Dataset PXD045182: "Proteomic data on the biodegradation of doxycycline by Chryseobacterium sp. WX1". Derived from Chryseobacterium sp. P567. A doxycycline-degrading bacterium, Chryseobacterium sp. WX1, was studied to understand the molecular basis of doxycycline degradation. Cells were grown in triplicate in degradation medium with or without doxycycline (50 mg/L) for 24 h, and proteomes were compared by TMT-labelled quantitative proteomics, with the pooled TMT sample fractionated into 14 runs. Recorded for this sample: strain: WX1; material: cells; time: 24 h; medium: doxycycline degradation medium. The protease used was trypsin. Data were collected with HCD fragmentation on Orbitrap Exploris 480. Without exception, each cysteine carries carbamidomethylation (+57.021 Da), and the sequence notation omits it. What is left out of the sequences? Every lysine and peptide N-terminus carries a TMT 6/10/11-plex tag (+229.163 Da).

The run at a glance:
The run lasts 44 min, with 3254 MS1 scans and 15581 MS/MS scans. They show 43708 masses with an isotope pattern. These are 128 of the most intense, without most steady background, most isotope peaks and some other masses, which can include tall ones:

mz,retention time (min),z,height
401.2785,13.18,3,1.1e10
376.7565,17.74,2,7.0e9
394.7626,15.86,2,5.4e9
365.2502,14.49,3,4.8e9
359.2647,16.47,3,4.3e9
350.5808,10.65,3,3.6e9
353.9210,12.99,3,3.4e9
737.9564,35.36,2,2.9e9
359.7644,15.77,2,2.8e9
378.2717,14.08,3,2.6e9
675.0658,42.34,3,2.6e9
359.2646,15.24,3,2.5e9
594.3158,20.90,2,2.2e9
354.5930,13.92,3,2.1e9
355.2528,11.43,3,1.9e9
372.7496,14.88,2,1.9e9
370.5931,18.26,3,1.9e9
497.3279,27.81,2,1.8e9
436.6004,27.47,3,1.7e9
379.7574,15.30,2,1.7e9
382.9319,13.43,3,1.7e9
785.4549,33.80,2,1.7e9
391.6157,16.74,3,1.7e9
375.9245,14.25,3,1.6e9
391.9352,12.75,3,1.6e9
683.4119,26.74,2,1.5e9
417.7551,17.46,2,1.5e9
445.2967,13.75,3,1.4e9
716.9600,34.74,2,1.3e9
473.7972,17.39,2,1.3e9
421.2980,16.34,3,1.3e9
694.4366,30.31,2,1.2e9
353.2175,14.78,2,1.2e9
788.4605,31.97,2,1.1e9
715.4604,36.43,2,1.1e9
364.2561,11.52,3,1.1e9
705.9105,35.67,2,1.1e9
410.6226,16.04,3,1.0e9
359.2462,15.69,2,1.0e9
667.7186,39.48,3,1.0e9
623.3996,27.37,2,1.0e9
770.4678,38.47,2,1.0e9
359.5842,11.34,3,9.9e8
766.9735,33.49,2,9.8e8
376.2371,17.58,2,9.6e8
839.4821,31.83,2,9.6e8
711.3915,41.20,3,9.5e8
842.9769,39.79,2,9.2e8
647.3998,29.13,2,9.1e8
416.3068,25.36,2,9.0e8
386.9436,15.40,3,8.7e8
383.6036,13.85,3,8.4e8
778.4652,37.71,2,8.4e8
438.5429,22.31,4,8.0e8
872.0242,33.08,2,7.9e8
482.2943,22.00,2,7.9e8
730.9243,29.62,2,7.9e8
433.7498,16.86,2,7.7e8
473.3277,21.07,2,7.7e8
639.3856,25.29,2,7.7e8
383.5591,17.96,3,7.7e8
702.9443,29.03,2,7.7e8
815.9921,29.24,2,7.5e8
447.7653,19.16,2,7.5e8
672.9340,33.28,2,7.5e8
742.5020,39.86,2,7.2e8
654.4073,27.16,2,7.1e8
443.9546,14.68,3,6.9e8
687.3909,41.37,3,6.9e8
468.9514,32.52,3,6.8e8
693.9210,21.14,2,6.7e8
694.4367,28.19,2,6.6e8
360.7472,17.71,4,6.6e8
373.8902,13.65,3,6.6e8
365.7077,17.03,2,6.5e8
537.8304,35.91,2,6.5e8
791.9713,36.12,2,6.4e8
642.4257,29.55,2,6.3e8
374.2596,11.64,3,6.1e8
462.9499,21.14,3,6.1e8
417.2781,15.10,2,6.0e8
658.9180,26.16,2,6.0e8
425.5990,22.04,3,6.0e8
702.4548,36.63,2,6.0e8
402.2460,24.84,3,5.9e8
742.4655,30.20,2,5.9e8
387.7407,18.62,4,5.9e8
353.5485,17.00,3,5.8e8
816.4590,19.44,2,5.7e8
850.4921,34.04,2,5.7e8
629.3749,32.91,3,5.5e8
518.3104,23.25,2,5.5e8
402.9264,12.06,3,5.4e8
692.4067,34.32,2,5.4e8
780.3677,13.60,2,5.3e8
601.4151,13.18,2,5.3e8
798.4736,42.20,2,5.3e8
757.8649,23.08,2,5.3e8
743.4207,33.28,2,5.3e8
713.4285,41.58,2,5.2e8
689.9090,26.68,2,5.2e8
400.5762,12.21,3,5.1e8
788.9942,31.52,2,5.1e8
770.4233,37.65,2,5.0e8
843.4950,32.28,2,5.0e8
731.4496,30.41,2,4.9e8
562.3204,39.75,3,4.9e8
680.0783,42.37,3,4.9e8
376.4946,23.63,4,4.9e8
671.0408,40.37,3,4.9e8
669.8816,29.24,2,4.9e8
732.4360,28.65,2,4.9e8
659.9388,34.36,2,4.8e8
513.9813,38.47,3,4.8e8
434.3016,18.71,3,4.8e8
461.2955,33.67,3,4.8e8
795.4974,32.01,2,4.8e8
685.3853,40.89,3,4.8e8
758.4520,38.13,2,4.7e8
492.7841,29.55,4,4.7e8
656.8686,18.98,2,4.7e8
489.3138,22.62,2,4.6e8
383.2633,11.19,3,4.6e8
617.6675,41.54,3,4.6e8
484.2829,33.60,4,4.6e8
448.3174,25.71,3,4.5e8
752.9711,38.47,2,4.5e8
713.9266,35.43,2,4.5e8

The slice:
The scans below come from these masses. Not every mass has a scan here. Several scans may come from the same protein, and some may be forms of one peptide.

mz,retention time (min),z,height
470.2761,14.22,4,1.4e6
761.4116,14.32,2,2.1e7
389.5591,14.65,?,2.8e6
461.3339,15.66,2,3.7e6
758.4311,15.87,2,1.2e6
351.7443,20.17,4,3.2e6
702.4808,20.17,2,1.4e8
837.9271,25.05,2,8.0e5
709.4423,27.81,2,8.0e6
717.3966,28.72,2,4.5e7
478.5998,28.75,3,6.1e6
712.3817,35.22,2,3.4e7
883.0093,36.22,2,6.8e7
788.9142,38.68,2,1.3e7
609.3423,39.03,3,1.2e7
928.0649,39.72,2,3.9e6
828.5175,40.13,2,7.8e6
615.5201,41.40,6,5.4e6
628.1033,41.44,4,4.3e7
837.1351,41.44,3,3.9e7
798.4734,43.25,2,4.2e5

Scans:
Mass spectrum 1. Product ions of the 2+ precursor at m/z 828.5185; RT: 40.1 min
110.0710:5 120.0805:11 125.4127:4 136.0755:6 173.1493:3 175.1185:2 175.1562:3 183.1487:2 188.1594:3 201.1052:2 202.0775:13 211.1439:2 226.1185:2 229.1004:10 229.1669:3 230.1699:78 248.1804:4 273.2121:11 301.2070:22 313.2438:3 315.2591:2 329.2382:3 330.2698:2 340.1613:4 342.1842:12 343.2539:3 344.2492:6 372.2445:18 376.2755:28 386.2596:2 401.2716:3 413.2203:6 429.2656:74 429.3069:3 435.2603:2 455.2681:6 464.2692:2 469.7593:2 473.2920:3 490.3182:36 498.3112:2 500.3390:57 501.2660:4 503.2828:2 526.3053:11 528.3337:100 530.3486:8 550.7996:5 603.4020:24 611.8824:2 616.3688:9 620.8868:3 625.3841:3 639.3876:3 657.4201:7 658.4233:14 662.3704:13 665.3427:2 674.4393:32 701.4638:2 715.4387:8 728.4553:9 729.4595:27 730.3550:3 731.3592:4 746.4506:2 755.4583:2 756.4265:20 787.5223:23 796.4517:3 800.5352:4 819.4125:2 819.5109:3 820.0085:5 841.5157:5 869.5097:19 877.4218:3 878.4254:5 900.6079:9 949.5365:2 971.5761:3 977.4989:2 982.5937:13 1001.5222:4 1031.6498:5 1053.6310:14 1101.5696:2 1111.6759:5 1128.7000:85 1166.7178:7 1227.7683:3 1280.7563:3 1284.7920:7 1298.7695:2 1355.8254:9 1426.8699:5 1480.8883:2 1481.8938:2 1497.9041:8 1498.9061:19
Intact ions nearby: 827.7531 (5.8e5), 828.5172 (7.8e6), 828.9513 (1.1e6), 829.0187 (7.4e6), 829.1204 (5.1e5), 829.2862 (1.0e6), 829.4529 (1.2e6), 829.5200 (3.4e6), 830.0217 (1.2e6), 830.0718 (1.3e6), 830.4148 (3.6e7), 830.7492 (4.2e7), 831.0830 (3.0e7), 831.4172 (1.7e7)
Fragment matches: [(376.2755, "y1 +K"), (490.3182, "y2 +N"), (603.4020, "y3 +I"), (674.4393, "y4 +A"), (787.5223, "y5 +I"), (900.6079, "y6 +I"), (1031.6498, "y7 +M"), (1128.7000, "y8 +P"), (1227.7683, "y9 +V"), (1284.7920, "y10 +G"), (1355.8254, "y11 +A"), (301.2070, "b1 +A"), (372.2445, "b2 +A"), (429.2656, "b3 +G"), (528.3337, "b4 +V"), (625.3841, "b5 +P"), (756.4265, "b6 +M"), (869.5097, "b7 +I"), (982.5937, "b8 +I"), (1053.6310, "b9 +A"), (1166.7178, "b10 +I"), (1280.7563, "b11 +N"), (473.2920, "y2-17"), (1111.6759, "y8-17"), (273.2121, "a1"), (344.2492, "a2"), (401.2716, "a3"), (500.3390, "a4"), (841.5157, "a7"), (819.5109, "precursor-18^2+"), (820.0085, "precursor-17^2+"), (201.1052, "int(PM-28)"), (229.1004, "int(PM)"), (342.1842, "int(PMI)"), (455.2681, "int(PMII)"), (526.3053, "int(PMIIA)"), (639.3876, "int(PMIIAI)"), (230.1699, "cleaved tag")]
ID: AAGVPMIIAINK - weak, 50%; or AAGVPMIIALNK - weak, 50%
From: Translation initiation factor IF-2 (infB, A0A411DR33, Chryseobacterium indologenes)

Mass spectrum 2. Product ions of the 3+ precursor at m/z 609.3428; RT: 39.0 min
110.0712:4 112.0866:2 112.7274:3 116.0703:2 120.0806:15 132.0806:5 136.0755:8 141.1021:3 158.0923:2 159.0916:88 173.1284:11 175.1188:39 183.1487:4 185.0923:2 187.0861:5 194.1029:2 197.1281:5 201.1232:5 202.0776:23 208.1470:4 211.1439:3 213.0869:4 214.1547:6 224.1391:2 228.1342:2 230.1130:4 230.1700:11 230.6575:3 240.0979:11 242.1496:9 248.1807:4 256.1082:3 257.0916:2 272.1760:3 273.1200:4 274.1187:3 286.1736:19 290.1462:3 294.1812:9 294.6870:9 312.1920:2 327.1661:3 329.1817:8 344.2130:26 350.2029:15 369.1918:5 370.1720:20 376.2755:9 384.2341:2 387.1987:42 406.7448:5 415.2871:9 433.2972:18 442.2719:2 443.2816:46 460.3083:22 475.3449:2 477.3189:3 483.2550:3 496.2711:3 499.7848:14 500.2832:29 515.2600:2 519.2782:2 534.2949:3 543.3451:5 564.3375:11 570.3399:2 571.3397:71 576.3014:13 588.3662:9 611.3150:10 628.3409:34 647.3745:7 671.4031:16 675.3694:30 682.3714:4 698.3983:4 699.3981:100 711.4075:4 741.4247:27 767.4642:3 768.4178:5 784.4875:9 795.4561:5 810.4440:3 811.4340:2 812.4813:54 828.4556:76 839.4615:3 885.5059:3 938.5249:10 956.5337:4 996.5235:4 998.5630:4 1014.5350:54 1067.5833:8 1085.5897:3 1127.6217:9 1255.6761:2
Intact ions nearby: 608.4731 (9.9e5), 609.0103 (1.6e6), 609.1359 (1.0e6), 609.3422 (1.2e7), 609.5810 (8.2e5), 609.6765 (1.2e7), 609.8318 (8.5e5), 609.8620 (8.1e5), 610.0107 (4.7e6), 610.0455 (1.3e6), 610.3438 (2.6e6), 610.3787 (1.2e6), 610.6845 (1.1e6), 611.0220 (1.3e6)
Fragment matches: [(175.1188, "y1 +R"), (290.1462, "y2 +D"), (387.1987, "y3 +P"), (194.1029, "y3^2+"), (500.2832, "y4 +I"), (628.3409, "y5 +Q"), (741.4247, "y6 +L"), (828.4556, "y7 +S"), (1014.5350, "y8 +W"), (1127.6217, "y9 +L"), (1255.6761, "y10 +Q"), (344.2130, "b1 +N"), (443.2816, "b2 +V"), (571.3397, "b3 +Q"), (699.3981, "b4 +Q"), (812.4813, "b5 +L"), (998.5630, "b6 +W"), (1085.5897, "b7 +S"), (158.0923, "y1-17"), (273.1200, "y2-17"), (369.1918, "y3-18"), (370.1720, "y3-17"), (483.2550, "y4-17"), (611.3150, "y5-17"), (810.4440, "y7-18"), (811.4340, "y7-17"), (996.5235, "y8-18"), (682.3714, "b4-17"), (795.4561, "b5-17"), (1067.5833, "b7-18"), (415.2871, "a2"), (543.3451, "a3"), (671.4031, "a4"), (784.4875, "a5"), (173.1284, "int(SL-28)"), (183.1487, "int(IP-28)"), (185.0923, "int(PD-28)"), (201.1232, "int(SL)"), (211.1439, "int(IP)"), (213.0869, "int(PD)"), (214.1547, "int(QL-28)"), (228.1342, "int(VQ)"), (242.1496, "int(QL)"), (256.1082, "int(WS-18)"), (274.1187, "int(WS)"), (329.1817, "int(SLQ)"), (515.2600, "int(QLWS)"), (112.0866, "imm(R-17)"), (159.0916, "imm(W)"), (230.1700, "cleaved tag")]
ID: NVQQLWSLQIPDR - very strong, 99%
From: Serine hydrolase (EU348_14075, A0A411DPF1, Chryseobacterium indologenes)

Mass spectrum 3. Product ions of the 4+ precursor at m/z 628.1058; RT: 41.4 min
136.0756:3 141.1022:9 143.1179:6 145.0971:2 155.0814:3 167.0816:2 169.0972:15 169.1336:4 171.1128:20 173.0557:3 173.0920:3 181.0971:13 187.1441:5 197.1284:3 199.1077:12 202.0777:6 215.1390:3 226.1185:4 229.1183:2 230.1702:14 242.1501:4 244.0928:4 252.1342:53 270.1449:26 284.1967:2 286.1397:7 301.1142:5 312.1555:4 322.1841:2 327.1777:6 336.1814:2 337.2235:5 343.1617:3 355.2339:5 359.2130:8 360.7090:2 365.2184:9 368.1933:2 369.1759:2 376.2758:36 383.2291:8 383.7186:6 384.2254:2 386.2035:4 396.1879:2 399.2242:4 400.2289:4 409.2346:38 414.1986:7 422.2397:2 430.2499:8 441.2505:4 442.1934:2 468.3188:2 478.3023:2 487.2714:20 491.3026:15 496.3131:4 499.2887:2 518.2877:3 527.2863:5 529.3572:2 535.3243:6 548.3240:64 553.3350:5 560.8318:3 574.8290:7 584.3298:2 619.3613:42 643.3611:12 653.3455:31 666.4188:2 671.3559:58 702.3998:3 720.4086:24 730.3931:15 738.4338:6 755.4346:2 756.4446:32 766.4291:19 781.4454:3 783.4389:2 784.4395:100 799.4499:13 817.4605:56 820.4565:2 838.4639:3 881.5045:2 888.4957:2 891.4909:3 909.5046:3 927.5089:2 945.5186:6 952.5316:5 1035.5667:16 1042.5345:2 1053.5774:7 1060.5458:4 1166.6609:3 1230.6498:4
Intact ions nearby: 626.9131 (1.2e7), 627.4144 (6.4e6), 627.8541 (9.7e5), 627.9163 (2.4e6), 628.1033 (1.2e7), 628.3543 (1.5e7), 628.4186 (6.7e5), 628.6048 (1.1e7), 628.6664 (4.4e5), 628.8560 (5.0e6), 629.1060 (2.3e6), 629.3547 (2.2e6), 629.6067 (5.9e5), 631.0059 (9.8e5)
Fragment matches: [(376.2758, "y1 +K"), (491.3026, "y2 +D"), (548.3240, "y3 +G"), (619.3613, "y4 +A"), (720.4086, "y5 +T"), (360.7090, "y5^2+"), (817.4605, "y6 +P"), (409.2346, "y6^2+"), (888.4957, "y7 +A"), (945.5186, "y8 +G"), (1060.5458, "y9 +D"), (1230.6498, "y11 +GL"), (359.2130, "b1 +E"), (430.2499, "b2 +A"), (487.2714, "b3 +G"), (584.3298, "b4 +P"), (671.3559, "b5 +S"), (784.4395, "b6 +I"), (952.5316, "b8 +PA"), (1053.5774, "b9 +T"), (1166.6609, "b10 +I"), (702.3998, "y5-18"), (799.4499, "y6-18"), (400.2289, "y6-18^2+"), (927.5089, "y8-18"), (1042.5345, "y9-18"), (653.3455, "b5-18"), (766.4291, "b6-18"), (1035.5667, "b9-18"), (643.3611, "a5"), (756.4446, "a6"), (141.1022, "int(PA-28)"), (143.1179, "int(LG-28)"), (145.0971, "int(AT-28)"), (155.0814, "int(GP)"), (169.0972, "int(PA)"), (171.1128, "int(LG)"), (173.0557, "int(DG)"), (173.0920, "int(AT)"), (181.0971, "int(PT-18)"), (187.1441, "int(TI-28)"), (197.1284, "int(TI-18)"), (199.1077, "int(PT)"), (215.1390, "int(TI)"), (226.1185, "int(AGP)"), (229.1183, "int(LD)"), (244.0928, "int(DGA)"), (252.1342, "int(PAT-18)"), (270.1449, "int(PAT)"), (284.1967, "int(ILG)"), (286.1397, "int(GLD)"), (343.1617, "int(GLDG)"), (383.2291, "int(IPAT)"), (399.2242, "int(LGLD)"), (442.1934, "int(PTAGD)"), (496.3131, "int(PATIL)"), (553.3350, "int(PATILG)"), (230.1702, "cleaved tag")]
ID: EAGPSIPATILGLDGAPTAGDK - very strong, 99%
From: Translation initiation factor IF-2 (infB, A0A411DR33, Chryseobacterium indologenes)

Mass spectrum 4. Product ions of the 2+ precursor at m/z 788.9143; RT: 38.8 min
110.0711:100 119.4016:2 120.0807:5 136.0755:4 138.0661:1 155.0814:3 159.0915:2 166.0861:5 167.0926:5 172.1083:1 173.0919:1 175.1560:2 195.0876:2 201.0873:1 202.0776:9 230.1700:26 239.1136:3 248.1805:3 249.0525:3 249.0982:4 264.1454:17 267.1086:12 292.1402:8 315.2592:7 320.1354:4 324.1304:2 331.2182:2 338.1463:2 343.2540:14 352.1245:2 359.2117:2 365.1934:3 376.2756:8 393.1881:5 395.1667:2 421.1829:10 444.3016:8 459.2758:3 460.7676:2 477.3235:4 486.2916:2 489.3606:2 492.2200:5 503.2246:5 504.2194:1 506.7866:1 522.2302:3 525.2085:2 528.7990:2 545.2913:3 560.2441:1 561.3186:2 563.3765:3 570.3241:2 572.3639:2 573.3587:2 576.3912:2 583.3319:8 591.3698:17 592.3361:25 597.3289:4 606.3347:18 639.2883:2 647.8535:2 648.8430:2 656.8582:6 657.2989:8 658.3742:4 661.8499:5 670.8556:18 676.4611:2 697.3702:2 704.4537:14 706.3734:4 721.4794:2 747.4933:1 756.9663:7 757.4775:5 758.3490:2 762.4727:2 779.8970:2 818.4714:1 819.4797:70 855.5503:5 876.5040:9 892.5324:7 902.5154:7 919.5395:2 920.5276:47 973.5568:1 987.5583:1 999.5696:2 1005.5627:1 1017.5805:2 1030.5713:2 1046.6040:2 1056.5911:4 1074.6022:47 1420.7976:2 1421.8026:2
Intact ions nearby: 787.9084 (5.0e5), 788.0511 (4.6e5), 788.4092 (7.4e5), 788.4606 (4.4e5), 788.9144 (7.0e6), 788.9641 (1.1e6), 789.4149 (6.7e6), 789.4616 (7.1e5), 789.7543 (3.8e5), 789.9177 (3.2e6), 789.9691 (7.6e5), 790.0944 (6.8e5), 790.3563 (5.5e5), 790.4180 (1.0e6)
Fragment matches: [(166.0861, "y1 +F"), (503.2246, "y4 +HEA"), (560.2441, "y5 +G"), (657.2989, "y6 +P"), (758.3490, "y7 +T"), (343.2540, "b1 +I"), (444.3016, "b2 +T"), (591.3698, "b3 +F"), (704.4537, "b4 +L"), (819.4797, "b5 +D"), (920.5276, "b6 +T"), (1017.5805, "b7 +P"), (1074.6022, "b8 +G"), (606.3347, "b9^2+ +H"), (670.8556, "b10^2+ +E"), (706.3734, "b11^2+ +A"), (639.2883, "y6-18"), (573.3587, "b3-18"), (902.5154, "b6-18"), (999.5696, "b7-18"), (1056.5911, "b8-18"), (597.3289, "b9-18^2+"), (661.8499, "b10-18^2+"), (697.3702, "b11-18^2+"), (315.2592, "a1"), (563.3765, "a3"), (676.4611, "a4"), (892.5324, "a6"), (1046.6040, "a8"), (155.0814, "int(PG)"), (167.0926, "int(GH-28)"), (173.0919, "int(EA-28)"), (195.0876, "int(GH)"), (201.0873, "int(EA)"), (239.1136, "int(HE-28)"), (249.0982, "int(HE-18)"), (267.1086, "int(HE)"), (292.1402, "int(PGH)"), (320.1354, "int(HEA-18)"), (324.1304, "int(GHE)"), (338.1463, "int(HEA)"), (393.1881, "int(TPGH)"), (395.1667, "int(GHEA)"), (421.1829, "int(PGHE)"), (492.2200, "int(PGHEA)"), (110.0711, "imm(H)"), (120.0807, "imm(F)"), (230.1700, "cleaved tag")]
ID: ITFLDTPGHEAF - very strong, 99%
From: Translation initiation factor IF-2 (infB, A0A411DR33, Chryseobacterium indologenes)

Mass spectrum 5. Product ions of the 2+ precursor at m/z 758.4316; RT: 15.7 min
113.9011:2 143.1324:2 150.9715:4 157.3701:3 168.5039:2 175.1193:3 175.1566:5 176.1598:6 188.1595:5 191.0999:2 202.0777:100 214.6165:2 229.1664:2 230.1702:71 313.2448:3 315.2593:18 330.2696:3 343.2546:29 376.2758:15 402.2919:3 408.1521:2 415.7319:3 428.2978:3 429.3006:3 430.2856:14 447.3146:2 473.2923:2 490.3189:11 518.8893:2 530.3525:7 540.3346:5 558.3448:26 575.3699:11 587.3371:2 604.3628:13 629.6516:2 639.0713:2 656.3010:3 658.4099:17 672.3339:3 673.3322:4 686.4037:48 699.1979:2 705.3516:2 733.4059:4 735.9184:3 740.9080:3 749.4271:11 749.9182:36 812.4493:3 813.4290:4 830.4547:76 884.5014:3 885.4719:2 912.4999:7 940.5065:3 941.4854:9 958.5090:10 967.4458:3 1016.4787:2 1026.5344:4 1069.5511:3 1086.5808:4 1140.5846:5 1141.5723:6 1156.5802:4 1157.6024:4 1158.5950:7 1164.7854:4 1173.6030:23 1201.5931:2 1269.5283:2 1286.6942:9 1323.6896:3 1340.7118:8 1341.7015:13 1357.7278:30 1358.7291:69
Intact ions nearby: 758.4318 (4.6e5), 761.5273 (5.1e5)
Fragment matches: [(376.2758, "y1 +K"), (490.3189, "y2 +N"), (604.3628, "y3 +N"), (733.4059, "y4 +E"), (830.4547, "y5 +P"), (415.7319, "y5^2+"), (958.5090, "y6 +Q"), (1086.5808, "y7 +Q"), (1173.6030, "y8 +S"), (343.2546, "b1 +L"), (430.2856, "b2 +S"), (558.3448, "b3 +Q"), (686.4037, "b4 +Q"), (912.4999, "b6 +PE"), (1026.5344, "b7 +N"), (1140.5846, "b8 +N"), (473.2923, "y2-17"), (587.3371, "y3-17"), (812.4493, "y5-18"), (813.4290, "y5-17"), (940.5065, "y6-18"), (941.4854, "y6-17"), (1069.5511, "y7-17"), (1156.5802, "y8-17"), (540.3346, "b3-18"), (315.2593, "a1"), (402.2919, "a2"), (530.3525, "a3"), (658.4099, "a4"), (884.5014, "a6"), (749.4271, "precursor-18^2+"), (749.9182, "precursor-17^2+"), (230.1702, "cleaved tag")]
ID: LSQQPENNK - very strong, 99%
From: Guanidinium exporter (EU348_07800, A0A411DL29, Chryseobacterium indologenes)

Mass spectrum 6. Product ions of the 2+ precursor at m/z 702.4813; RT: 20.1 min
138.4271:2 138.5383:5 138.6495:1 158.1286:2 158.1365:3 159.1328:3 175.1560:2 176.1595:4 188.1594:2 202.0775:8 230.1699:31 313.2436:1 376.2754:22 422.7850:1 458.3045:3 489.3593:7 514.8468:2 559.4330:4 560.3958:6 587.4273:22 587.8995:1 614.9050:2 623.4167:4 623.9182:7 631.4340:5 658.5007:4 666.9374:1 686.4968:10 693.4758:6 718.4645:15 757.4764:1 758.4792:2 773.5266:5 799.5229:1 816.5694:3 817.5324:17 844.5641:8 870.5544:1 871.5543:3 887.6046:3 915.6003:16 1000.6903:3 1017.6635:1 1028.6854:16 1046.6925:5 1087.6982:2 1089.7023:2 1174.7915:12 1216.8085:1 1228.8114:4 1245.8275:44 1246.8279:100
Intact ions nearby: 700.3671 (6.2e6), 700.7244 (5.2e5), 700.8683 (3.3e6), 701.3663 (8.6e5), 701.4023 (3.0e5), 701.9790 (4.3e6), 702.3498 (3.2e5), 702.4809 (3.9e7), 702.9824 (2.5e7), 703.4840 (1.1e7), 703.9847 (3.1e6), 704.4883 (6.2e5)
Fragment matches: [(376.2754, "y1 +K"), (489.3593, "y2 +I"), (560.3958, "y3 +A"), (631.4340, "y4 +A"), (718.4645, "y5 +S"), (817.5324, "y6 +V"), (587.4273, "b1 +K"), (686.4968, "b2 +V"), (773.5266, "b3 +S"), (844.5641, "b4 +A"), (422.7850, "b4^2+"), (915.6003, "b5 +A"), (458.3045, "b5^2+"), (1028.6854, "b6 +I"), (514.8468, "b6^2+"), (799.5229, "y6-18"), (559.4330, "a1"), (658.5007, "a2"), (816.5694, "a4"), (887.6046, "a5"), (1000.6903, "a6"), (693.4758, "precursor-18^2+"), (230.1699, "cleaved tag")]
ID: KVSAAIK - very strong, 99%
From: Small ribosomal subunit protein bS18 (rpsR, A0A1Z3W0Y0, Chryseobacterium indologenes)

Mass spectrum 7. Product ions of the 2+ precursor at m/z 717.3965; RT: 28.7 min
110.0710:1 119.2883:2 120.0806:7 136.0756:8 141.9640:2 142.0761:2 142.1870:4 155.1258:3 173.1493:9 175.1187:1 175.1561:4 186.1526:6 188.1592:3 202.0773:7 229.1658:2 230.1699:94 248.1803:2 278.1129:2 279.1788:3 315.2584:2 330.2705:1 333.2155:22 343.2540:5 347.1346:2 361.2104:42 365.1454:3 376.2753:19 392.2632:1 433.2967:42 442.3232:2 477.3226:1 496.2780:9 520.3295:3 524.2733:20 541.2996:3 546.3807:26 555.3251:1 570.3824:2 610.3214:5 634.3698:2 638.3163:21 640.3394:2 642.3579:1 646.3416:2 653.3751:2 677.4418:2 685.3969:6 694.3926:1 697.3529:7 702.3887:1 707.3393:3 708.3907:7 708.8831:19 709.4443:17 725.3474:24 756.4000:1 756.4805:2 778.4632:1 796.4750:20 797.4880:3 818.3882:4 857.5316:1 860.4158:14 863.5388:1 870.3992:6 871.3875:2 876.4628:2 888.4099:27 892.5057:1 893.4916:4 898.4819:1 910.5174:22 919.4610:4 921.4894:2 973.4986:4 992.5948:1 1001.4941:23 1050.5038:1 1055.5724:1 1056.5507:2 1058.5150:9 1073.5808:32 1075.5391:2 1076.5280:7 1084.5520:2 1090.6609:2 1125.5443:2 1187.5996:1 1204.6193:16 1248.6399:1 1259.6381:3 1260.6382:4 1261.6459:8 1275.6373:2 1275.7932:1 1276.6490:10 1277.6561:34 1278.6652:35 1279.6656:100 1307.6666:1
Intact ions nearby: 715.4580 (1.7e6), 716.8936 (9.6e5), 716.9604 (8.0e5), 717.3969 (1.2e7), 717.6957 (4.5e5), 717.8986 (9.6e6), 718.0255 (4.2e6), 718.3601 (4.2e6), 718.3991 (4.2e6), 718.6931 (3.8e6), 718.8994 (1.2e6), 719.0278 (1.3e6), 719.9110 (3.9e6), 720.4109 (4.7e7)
Fragment matches: [(376.2753, "y1 +K"), (433.2967, "y2 +G"), (546.3807, "y3 +L"), (709.4443, "y4 +Y"), (796.4750, "y5 +S"), (910.5174, "y6 +N"), (1073.5808, "y7 +Y"), (361.2104, "b1 +M"), (524.2733, "b2 +Y"), (638.3163, "b3 +N"), (725.3474, "b4 +S"), (888.4099, "b5 +Y"), (1001.4941, "b6 +L"), (1058.5150, "b7 +G"), (778.4632, "y5-18"), (892.5057, "y6-18"), (893.4916, "y6-17"), (1055.5724, "y7-18"), (1056.5507, "y7-17"), (707.3393, "b4-18"), (870.3992, "b5-18"), (871.3875, "b5-17"), (333.2155, "a1"), (496.2780, "a2"), (610.3214, "a3"), (697.3529, "a4"), (860.4158, "a5"), (973.4986, "a6"), (708.3907, "precursor-18^2+"), (708.8831, "precursor-17^2+"), (278.1129, "int(YN)"), (347.1346, "int(YNS-18)"), (365.1454, "int(YNS)"), (136.0756, "imm(Y)"), (230.1699, "cleaved tag")]
ID: MYNSYLGK - very strong, 99%
From: DNA starvation/stationary phase protection protein (EG352_17110, A0A1Z3W7A2, Chryseobacterium indologenes)

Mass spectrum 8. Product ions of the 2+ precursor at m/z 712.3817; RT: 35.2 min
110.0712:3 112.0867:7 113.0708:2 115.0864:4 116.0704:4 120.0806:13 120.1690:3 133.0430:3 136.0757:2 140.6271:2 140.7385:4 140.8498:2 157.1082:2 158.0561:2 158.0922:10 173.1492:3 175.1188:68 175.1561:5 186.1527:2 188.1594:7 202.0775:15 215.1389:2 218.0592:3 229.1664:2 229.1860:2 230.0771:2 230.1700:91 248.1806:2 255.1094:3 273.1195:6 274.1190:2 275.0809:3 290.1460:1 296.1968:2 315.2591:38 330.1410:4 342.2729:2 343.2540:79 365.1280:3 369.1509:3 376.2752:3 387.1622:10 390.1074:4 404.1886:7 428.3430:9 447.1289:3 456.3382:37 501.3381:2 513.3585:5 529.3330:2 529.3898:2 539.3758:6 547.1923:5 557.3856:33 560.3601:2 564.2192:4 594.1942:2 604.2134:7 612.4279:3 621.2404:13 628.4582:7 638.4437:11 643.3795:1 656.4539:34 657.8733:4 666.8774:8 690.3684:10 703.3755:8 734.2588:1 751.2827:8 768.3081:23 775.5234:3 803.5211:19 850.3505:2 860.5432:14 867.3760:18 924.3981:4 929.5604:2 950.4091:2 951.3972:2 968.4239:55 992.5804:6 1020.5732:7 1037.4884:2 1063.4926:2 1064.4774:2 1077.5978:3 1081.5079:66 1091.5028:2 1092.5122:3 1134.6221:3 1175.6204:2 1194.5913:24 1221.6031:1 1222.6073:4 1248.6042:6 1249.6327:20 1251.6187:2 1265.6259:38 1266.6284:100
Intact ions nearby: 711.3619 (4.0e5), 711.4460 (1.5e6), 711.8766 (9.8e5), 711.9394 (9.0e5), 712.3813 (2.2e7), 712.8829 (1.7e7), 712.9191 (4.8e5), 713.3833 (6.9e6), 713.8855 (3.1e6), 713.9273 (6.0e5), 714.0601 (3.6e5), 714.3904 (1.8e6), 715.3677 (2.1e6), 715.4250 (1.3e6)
Fragment matches: [(175.1188, "y1 +R"), (290.1460, "y2 +D"), (404.1886, "y4 +GG"), (564.2192, "y5 +C"), (621.2404, "y6 +G"), (768.3081, "y7 +F"), (867.3760, "y8 +V"), (968.4239, "y9 +T"), (1081.5079, "y10 +I"), (343.2540, "b1 +L"), (456.3382, "b2 +I"), (557.3856, "b3 +T"), (656.4539, "b4 +V"), (803.5211, "b5 +F"), (860.5432, "b6 +G"), (1020.5732, "b7 +C"), (1077.5978, "b8 +G"), (1134.6221, "b9 +G"), (1249.6327, "b10 +D"), (157.1082, "y1-18"), (158.0922, "y1-17"), (273.1195, "y2-17"), (330.1410, "y3-17"), (387.1622, "y4-17"), (547.1923, "y5-17"), (604.2134, "y6-17"), (751.2827, "y7-17"), (850.3505, "y8-17"), (950.4091, "y9-18"), (951.3972, "y9-17"), (1063.4926, "y10-18"), (1064.4774, "y10-17"), (539.3758, "b3-18"), (638.4437, "b4-18"), (315.2591, "a1"), (428.3430, "a2"), (529.3898, "a3"), (628.4582, "a4"), (775.5234, "a5"), (992.5804, "a7"), (703.3755, "precursor-18^2+"), (215.1389, "int(IT)"), (218.0592, "int(GC)"), (230.0771, "int(GGD)"), (275.0809, "int(GCG)"), (365.1280, "int(FGC)"), (390.1074, "int(CGGD)"), (112.0867, "imm(R-17)"), (120.0806, "imm(F)"), (133.0430, "imm(C(cam))"), (230.1700, "cleaved tag")]
ID: LITVFGCGGDR - very strong, 99%
From: UDP-N-acetylmuramoyl-L-alanyl-D-glutamate--2,6-diaminopimelate ligase (murE, A0A411DSB2, Chryseobacterium indologenes)

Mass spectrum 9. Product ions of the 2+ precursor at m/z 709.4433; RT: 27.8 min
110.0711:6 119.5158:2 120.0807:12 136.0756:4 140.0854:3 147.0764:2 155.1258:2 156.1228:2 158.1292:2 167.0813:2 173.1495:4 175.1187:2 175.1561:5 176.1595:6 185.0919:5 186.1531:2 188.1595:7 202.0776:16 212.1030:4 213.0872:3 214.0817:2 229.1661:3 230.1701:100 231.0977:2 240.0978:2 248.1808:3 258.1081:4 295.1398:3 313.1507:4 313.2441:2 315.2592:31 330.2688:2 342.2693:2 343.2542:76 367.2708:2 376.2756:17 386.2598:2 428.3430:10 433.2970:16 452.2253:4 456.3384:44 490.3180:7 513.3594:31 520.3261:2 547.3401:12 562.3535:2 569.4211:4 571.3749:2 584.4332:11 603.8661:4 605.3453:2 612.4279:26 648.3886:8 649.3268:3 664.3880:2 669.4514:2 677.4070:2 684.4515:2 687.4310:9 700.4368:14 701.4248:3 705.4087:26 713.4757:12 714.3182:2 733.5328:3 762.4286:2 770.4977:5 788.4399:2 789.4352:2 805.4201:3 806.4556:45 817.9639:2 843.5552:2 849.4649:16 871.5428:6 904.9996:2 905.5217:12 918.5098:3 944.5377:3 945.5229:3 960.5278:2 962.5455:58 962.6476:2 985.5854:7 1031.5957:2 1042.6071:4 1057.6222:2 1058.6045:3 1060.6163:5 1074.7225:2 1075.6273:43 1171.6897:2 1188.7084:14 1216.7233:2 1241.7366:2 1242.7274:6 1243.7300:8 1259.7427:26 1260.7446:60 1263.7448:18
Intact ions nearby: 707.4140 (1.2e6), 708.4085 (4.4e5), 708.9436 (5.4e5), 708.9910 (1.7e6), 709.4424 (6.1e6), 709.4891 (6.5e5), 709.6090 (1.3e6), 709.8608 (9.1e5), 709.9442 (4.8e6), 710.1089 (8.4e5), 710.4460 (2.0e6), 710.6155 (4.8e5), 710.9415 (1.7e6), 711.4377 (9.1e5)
Fragment matches: [(376.2756, "y1 +K"), (433.2970, "y2 +G"), (547.3401, "y3 +N"), (648.3886, "y4 +T"), (705.4087, "y5 +G"), (806.4556, "y6 +T"), (905.5217, "y7 +V"), (962.5455, "y8 +G"), (1075.6273, "y9 +I"), (343.2542, "b1 +L"), (456.3384, "b2 +I"), (513.3594, "b3 +G"), (612.4279, "b4 +V"), (713.4757, "b5 +T"), (770.4977, "b6 +G"), (871.5428, "b7 +T"), (985.5854, "b8 +N"), (1042.6071, "b9 +G"), (788.4399, "y6-18"), (789.4352, "y6-17"), (944.5377, "y8-18"), (945.5229, "y8-17"), (1057.6222, "y9-18"), (1058.6045, "y9-17"), (315.2592, "a1"), (428.3430, "a2"), (584.4332, "a4"), (843.5552, "a7"), (700.4368, "precursor-18^2+"), (230.1701, "cleaved tag")]
ID: LIGVTGTNGK - very strong, 99%
From: UDP-N-acetylmuramoyl-L-alanyl-D-glutamate--2,6-diaminopimelate ligase (murE, A0A411DSB2, Chryseobacterium indologenes)

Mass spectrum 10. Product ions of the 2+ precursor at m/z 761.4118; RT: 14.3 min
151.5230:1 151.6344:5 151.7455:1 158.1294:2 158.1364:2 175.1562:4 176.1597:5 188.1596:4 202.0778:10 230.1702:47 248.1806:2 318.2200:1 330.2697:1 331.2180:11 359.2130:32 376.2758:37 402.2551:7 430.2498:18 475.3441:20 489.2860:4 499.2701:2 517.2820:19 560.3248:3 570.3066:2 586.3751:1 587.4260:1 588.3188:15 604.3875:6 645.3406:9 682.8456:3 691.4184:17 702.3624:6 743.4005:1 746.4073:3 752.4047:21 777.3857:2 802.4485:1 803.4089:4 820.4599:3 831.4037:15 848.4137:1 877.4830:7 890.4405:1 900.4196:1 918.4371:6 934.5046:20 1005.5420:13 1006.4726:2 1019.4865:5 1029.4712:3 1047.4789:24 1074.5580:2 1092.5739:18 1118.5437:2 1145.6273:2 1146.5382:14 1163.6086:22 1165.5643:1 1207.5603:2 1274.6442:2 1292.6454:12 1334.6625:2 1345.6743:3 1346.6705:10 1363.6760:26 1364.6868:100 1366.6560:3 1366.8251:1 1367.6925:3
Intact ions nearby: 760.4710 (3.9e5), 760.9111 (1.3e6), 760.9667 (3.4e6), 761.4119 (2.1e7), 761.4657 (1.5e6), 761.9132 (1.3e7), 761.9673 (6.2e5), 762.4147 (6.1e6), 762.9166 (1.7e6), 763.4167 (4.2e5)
Fragment matches: [(376.2758, "y1 +K"), (475.3441, "y2 +V"), (604.3875, "y3 +E"), (691.4184, "y4 +S"), (820.4599, "y5 +E"), (877.4830, "y6 +G"), (934.5046, "y7 +G"), (1005.5420, "y8 +A"), (1092.5739, "y9 +S"), (1163.6086, "y10 +A"), (359.2130, "b1 +Q[+0.9840]"), (430.2498, "b2 +A"), (517.2820, "b3 +S"), (588.3188, "b4 +A"), (645.3406, "b5 +G"), (702.3624, "b6 +G"), (831.4037, "b7 +E"), (918.4371, "b8 +S"), (1047.4789, "b9 +E"), (1146.5382, "b10 +V"), (586.3751, "y3-18"), (802.4485, "y5-18"), (1074.5580, "y9-18"), (499.2701, "b3-18"), (570.3066, "b4-18"), (900.4196, "b8-18"), (1029.4712, "b9-18"), (331.2180, "a1"), (402.2551, "a2"), (489.2860, "a3"), (560.3248, "a4"), (803.4089, "a7"), (890.4405, "a8"), (1019.4865, "a9"), (752.4047, "precursor-18^2+"), (230.1702, "cleaved tag")]
ID: Q[+0.9840]ASAGGESEVK - very strong, 99%
From: Small ribosomal subunit protein bS18 (rpsR, A0A1Z3W0Y0, Chryseobacterium indologenes)

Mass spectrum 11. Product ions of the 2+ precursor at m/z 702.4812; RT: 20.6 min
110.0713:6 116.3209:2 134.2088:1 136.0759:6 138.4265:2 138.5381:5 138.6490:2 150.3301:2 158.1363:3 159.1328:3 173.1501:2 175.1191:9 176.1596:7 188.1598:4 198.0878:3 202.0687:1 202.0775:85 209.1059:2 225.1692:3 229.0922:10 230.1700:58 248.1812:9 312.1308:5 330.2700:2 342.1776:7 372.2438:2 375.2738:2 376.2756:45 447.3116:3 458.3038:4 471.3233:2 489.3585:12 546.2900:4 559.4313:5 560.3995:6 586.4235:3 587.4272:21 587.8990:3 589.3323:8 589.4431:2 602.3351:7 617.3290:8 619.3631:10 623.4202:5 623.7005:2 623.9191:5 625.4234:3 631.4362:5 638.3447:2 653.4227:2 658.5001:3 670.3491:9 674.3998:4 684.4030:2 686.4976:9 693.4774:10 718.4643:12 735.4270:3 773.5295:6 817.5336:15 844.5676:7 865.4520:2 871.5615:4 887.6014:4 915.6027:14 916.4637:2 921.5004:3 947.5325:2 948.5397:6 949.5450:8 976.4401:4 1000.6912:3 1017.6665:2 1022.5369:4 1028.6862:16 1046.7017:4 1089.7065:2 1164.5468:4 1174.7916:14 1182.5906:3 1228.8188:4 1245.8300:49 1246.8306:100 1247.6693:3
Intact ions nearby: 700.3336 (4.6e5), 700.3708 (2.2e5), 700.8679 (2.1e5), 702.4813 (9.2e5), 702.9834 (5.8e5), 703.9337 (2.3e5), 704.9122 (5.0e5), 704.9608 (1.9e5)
Same precursor as scan 6. The peaks in common include that scan's b5^2+, b6, y1, y2, y3, y4, y5 and y6.
Fragment matches: [(376.2756, "y1 +K"), (489.3585, "y2 +I"), (560.3995, "y3 +A"), (631.4362, "y4 +A"), (718.4643, "y5 +S"), (817.5336, "y6 +V"), (587.4272, "b1 +K"), (686.4976, "b2 +V"), (773.5295, "b3 +S"), (844.5676, "b4 +A"), (915.6027, "b5 +A"), (458.3038, "b5^2+"), (1028.6862, "b6 +I"), (559.4313, "a1"), (658.5001, "a2"), (887.6014, "a5"), (1000.6912, "a6"), (693.4774, "precursor-18^2+"), (230.1700, "cleaved tag")]
ID: KVSAAIK - very strong, 98%
From: Small ribosomal subunit protein bS18 (rpsR, A0A1Z3W0Y0, Chryseobacterium indologenes)

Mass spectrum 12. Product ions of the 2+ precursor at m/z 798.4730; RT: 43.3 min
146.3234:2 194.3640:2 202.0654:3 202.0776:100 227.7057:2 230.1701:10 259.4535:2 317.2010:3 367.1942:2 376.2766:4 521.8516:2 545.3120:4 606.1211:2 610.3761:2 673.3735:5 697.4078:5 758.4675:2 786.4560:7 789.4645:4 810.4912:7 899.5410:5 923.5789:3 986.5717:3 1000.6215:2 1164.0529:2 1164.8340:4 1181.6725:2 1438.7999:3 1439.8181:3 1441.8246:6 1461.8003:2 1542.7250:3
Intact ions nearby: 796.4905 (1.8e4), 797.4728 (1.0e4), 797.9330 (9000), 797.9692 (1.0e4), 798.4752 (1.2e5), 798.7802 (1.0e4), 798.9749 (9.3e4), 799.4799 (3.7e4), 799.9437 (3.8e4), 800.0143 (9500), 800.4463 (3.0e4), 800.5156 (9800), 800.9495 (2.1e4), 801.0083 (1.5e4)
Fragment matches: [(376.2766, "y1 +K"), (610.3761, "y3 +SF"), (697.4078, "y4 +S"), (810.4912, "y5 +L"), (923.5789, "y6 +I"), (317.2010, "b1 +S"), (545.3120, "b3 +VE"), (673.3735, "b4 +Q"), (786.4560, "b5 +I"), (899.5410, "b6 +L"), (986.5717, "b7 +S"), (789.4645, "precursor-18^2+"), (230.1701, "cleaved tag")]
ID: SVEQILSSFK - very strong, 99%
From: DNA starvation/stationary phase protection protein (EG352_17110, A0A1Z3W7A2, Chryseobacterium indologenes)

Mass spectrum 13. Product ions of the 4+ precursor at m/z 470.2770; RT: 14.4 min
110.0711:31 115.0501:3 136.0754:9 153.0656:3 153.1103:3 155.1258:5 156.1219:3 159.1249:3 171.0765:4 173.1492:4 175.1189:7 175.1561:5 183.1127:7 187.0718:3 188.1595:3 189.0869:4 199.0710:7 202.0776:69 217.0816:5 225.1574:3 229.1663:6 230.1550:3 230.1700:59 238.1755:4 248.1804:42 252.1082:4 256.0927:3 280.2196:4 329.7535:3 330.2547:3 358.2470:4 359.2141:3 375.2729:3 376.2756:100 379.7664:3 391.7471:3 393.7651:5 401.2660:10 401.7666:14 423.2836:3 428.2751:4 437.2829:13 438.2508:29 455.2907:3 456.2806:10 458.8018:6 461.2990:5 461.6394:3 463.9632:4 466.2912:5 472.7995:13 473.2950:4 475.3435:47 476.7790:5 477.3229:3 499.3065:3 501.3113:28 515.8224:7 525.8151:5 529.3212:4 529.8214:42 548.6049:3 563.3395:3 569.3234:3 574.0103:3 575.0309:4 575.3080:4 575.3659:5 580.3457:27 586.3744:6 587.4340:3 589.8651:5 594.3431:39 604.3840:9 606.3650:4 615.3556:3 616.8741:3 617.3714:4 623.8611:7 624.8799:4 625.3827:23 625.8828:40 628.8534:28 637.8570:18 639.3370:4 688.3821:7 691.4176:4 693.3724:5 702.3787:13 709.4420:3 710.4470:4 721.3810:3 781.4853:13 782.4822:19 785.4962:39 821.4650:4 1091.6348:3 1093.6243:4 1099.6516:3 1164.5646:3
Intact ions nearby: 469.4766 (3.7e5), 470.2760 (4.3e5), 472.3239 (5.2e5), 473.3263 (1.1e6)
Relative to scan 10, this peptide measures about 356.27 Da heavier. Shared peaks include scan 10's y1, y2, y3 and y4.
Fragment matches: [(376.2756, "y1 +K"), (475.3435, "y2 +V"), (238.1755, "y2^2+"), (604.3840, "y3 +E"), (691.4176, "y4 +S"), (358.2470, "b2^2+ +KQ"), (393.7651, "b3^2+ +A"), (437.2829, "b4^2+ +S"), (472.7995, "b5^2+ +A"), (501.3113, "b6^2+ +G"), (529.8214, "b7^2+ +G"), (594.3431, "b8^2+ +E"), (637.8570, "b9^2+ +S"), (702.3787, "b10^2+ +E"), (586.3744, "y3-18"), (428.2751, "b4-18^2+"), (628.8534, "b9-18^2+"), (693.3724, "b10-18^2+"), (230.1700, "cleaved tag")]
ID: KQASAGGESEVK - very strong, 99%
From: Small ribosomal subunit protein bS18 (rpsR, A0A1Z3W0Y0, Chryseobacterium indologenes)

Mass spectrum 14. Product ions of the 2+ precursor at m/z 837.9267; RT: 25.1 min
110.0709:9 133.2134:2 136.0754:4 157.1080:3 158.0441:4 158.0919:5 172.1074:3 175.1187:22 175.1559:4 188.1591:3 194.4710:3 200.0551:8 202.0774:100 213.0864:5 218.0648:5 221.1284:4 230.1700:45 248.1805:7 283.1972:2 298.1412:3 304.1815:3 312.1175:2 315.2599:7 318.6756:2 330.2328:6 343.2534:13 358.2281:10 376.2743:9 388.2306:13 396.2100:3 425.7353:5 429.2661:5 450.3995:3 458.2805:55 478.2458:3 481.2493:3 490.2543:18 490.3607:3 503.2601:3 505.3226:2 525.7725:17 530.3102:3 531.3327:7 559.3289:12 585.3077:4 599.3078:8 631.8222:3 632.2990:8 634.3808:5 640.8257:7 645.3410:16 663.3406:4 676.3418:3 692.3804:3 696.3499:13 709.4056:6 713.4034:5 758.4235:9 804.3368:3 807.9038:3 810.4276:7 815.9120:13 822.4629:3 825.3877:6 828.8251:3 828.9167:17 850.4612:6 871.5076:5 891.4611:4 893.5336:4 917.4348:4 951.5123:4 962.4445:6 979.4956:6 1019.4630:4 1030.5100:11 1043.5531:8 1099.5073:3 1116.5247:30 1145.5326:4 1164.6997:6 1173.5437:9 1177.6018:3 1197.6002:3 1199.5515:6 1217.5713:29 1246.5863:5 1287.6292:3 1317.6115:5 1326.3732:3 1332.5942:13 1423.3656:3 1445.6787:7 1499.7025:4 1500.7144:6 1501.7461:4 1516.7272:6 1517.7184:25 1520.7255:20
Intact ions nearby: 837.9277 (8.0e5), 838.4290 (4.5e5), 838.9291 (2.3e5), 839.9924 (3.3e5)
Fragment matches: [(175.1187, "y1 +R"), (478.2458, "y4 +TAM"), (696.3499, "y6 +AF"), (825.3877, "y7 +E"), (962.4445, "y8 +H"), (1019.4630, "y9 +G"), (1116.5247, "y10 +P"), (1217.5713, "y11 +T"), (1332.5942, "y12 +D"), (343.2534, "b1 +L"), (458.2805, "b2 +D"), (559.3289, "b3 +T"), (713.4034, "b5 +PG"), (850.4612, "b6 +H"), (425.7353, "b6^2+"), (979.4956, "b7 +E"), (490.2543, "b7^2+"), (525.7725, "b8^2+ +A"), (1197.6002, "b9 +F"), (599.3078, "b9^2+"), (157.1080, "y1-18"), (158.0919, "y1-17"), (1099.5073, "y10-17"), (1199.5515, "y11-18"), (481.2493, "b7-18^2+"), (640.8257, "b10-18^2+"), (676.3418, "b11-18^2+"), (315.2599, "a1"), (531.3327, "a3"), (822.4629, "a6"), (951.5123, "a7"), (828.9167, "precursor-18^2+"), (110.0709, "imm(H)"), (230.1700, "cleaved tag")]
ID: LDTPGHEAFTAMR - very strong, 99%
From: Translation initiation factor IF-2 (infB, A0A411DR33, Chryseobacterium indologenes)

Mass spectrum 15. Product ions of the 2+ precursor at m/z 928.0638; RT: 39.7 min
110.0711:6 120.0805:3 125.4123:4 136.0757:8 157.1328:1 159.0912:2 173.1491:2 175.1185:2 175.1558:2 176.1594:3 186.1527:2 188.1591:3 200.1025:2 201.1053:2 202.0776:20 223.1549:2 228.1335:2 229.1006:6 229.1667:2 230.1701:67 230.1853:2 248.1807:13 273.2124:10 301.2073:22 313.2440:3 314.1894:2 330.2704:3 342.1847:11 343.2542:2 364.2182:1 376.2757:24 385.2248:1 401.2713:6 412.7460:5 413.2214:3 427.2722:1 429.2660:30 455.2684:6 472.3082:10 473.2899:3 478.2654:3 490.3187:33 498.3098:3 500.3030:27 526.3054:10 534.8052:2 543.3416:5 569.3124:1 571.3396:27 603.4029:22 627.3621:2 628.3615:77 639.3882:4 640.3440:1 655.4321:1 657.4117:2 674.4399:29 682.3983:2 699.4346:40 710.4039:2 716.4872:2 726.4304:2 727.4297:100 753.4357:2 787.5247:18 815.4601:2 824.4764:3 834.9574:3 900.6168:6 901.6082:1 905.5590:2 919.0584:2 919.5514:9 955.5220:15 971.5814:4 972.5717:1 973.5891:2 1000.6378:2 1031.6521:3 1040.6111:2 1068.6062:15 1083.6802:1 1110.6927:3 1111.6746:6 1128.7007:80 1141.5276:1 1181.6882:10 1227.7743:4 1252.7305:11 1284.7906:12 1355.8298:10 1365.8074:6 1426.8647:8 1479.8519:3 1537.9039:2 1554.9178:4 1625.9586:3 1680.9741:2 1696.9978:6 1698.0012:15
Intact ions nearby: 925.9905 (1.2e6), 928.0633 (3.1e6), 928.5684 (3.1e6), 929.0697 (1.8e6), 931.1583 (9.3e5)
Fragment matches: [(376.2757, "y1 +K"), (490.3187, "y2 +N"), (603.4029, "y3 +I"), (674.4399, "y4 +A"), (787.5247, "y5 +I"), (1031.6521, "y7 +MI"), (1128.7007, "y8 +P"), (1227.7743, "y9 +V"), (1284.7906, "y10 +G"), (1355.8298, "y11 +A"), (1426.8647, "y12 +A"), (1554.9178, "y13 +Q"), (301.2073, "b1 +A"), (429.2660, "b2 +Q"), (500.3030, "b3 +A"), (571.3396, "b4 +A"), (628.3615, "b5 +G"), (727.4297, "b6 +V"), (824.4764, "b7 +P"), (955.5220, "b8 +M"), (1068.6062, "b9 +I"), (1181.6882, "b10 +I"), (1252.7305, "b11 +A"), (1365.8074, "b12 +I"), (1479.8519, "b13 +N"), (473.2899, "y2-17"), (657.4117, "y4-17"), (1111.6746, "y8-17"), (1537.9039, "y13-17"), (710.4039, "b6-17"), (273.2124, "a1"), (401.2713, "a2"), (472.3082, "a3"), (543.3416, "a4"), (699.4346, "a6"), (1040.6111, "a9"), (919.0584, "precursor-18^2+"), (919.5514, "precursor-17^2+"), (200.1025, "int(QA)"), (201.1053, "int(PM-28)"), (228.1335, "int(IN)"), (229.1006, "int(PM)"), (342.1847, "int(PMI)"), (455.2684, "int(PMII)"), (526.3054, "int(PMIIA)"), (639.3882, "int(PMIIAI)"), (230.1701, "cleaved tag")]
ID: AQAAGVPMIIAINK - weak, 50%; or AQAAGVPMIIALNK - weak, 50%
From: Translation initiation factor IF-2 (infB, A0A411DR33, Chryseobacterium indologenes)

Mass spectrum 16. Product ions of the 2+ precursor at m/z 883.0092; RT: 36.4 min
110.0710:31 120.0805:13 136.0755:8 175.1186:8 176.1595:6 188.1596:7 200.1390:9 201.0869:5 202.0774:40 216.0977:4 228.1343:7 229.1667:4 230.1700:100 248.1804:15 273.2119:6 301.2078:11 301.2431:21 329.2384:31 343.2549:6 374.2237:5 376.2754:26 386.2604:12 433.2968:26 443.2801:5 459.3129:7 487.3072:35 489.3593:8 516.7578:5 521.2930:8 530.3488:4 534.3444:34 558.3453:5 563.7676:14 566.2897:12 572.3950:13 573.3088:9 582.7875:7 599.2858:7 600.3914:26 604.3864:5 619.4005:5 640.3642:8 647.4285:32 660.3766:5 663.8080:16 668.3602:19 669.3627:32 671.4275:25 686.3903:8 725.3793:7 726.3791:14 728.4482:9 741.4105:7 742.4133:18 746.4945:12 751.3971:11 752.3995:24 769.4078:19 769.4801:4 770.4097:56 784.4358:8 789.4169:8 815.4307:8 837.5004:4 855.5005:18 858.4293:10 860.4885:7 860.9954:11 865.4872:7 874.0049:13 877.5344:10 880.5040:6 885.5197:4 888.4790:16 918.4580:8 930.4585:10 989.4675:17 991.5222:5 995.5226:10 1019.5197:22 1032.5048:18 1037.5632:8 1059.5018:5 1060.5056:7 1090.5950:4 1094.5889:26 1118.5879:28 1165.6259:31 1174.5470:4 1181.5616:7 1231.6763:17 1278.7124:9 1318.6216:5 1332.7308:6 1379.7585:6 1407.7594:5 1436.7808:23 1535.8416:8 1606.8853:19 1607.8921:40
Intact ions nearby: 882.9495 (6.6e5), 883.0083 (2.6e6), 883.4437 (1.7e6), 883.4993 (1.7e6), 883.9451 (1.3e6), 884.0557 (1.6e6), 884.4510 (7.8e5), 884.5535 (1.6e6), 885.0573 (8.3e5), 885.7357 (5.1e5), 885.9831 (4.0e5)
Fragment matches: [(376.2754, "y1 +K"), (433.2968, "y2 +G"), (534.3444, "y3 +T"), (647.4285, "y4 +L"), (746.4945, "y5 +V"), (877.5344, "y6 +M"), (1037.5632, "y7 +C"), (1094.5889, "y8 +G"), (1165.6259, "y9 +A"), (1278.7124, "y10 +I"), (1379.7585, "y11 +T"), (1436.7808, "y12 +G"), (329.2384, "b1 +V"), (386.2604, "b2 +G"), (487.3072, "b3 +T"), (600.3914, "b4 +I"), (671.4275, "b5 +A"), (728.4482, "b6 +G"), (888.4790, "b7 +C"), (1019.5197, "b8 +M"), (1118.5879, "b9 +V"), (1231.6763, "b10 +L"), (1332.7308, "b11 +T"), (301.2431, "a1"), (459.3129, "a3"), (572.3950, "a4"), (860.4885, "a7"), (991.5222, "a8"), (1090.5950, "a9"), (874.0049, "precursor-18^2+"), (230.1700, "cleaved tag")]
ID: VGTIAGCMVLTGK - very strong, 99%
From: Translation initiation factor IF-2 (infB, A0A411DR33, Chryseobacterium indologenes)

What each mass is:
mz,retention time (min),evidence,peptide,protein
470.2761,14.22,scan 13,KQASAGGESEVK,rpsR
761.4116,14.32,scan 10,Q[+0.9840]ASAGGESEVK,rpsR
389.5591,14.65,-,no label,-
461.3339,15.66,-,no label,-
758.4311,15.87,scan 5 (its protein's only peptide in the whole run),LSQQPENNK,Guanidinium exporter (A0A411DL29) (rests on one peptide)
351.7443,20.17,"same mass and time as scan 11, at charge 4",KVSAAIK,rpsR
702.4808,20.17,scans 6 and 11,KVSAAIK,rpsR
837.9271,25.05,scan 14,LDTPGHEAFTAMR,infB
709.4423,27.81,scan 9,LIGVTGTNGK,murE
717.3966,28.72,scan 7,MYNSYLGK,DNA starvation/stationary phase protection protein (A0A1Z3W7A2)
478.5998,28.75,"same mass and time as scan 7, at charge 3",MYNSYLGK,DNA starvation/stationary phase protection protein (A0A1Z3W7A2)
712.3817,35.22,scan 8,LITVFGCGGDR,murE
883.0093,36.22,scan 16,VGTIAGCMVLTGK,infB
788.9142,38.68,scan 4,ITFLDTPGHEAF,infB
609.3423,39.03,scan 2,NVQQLWSLQIPDR,Serine hydrolase (A0A411DPF1)
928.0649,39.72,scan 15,AQAAGVPMIIAINK (I or L uncertain),infB
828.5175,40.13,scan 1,AAGVPMIIAINK (I or L uncertain),infB
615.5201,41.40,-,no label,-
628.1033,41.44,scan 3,EAGPSIPATILGLDGAPTAGDK,infB
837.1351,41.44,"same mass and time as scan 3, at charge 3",EAGPSIPATILGLDGAPTAGDK,infB
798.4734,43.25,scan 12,SVEQILSSFK,DNA starvation/stationary phase protection protein (A0A1Z3W7A2)

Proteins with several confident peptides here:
- Scans 1, 3, 4, 14, 15 and 16: 6 peptides of Translation initiation factor IF-2 (infB, A0A411DR33, Chryseobacterium indologenes). These scans cover residues 537-552, 583-596, 718-739 and 908-920 of its 989 residues.
- Scans 6, 10, 11 and 13: 3 peptides of Small ribosomal subunit protein bS18 (rpsR, A0A1Z3W0Y0, Chryseobacterium indologenes). These scans cover residues 8-19 and 78-84 of its 100 residues.
- Scans 7 and 12: 2 peptides of DNA starvation/stationary phase protection protein (EG352_17110, A0A1Z3W7A2, Chryseobacterium indologenes). These scans cover residues 104-113 and 151-158 of its 158 residues.
- Scans 8 and 9: 2 peptides of UDP-N-acetylmuramoyl-L-alanyl-D-glutamate--2,6-diaminopimelate ligase (murE, A0A411DSB2, Chryseobacterium indologenes). These scans cover residues 106-115 and 368-378 of its 486 residues.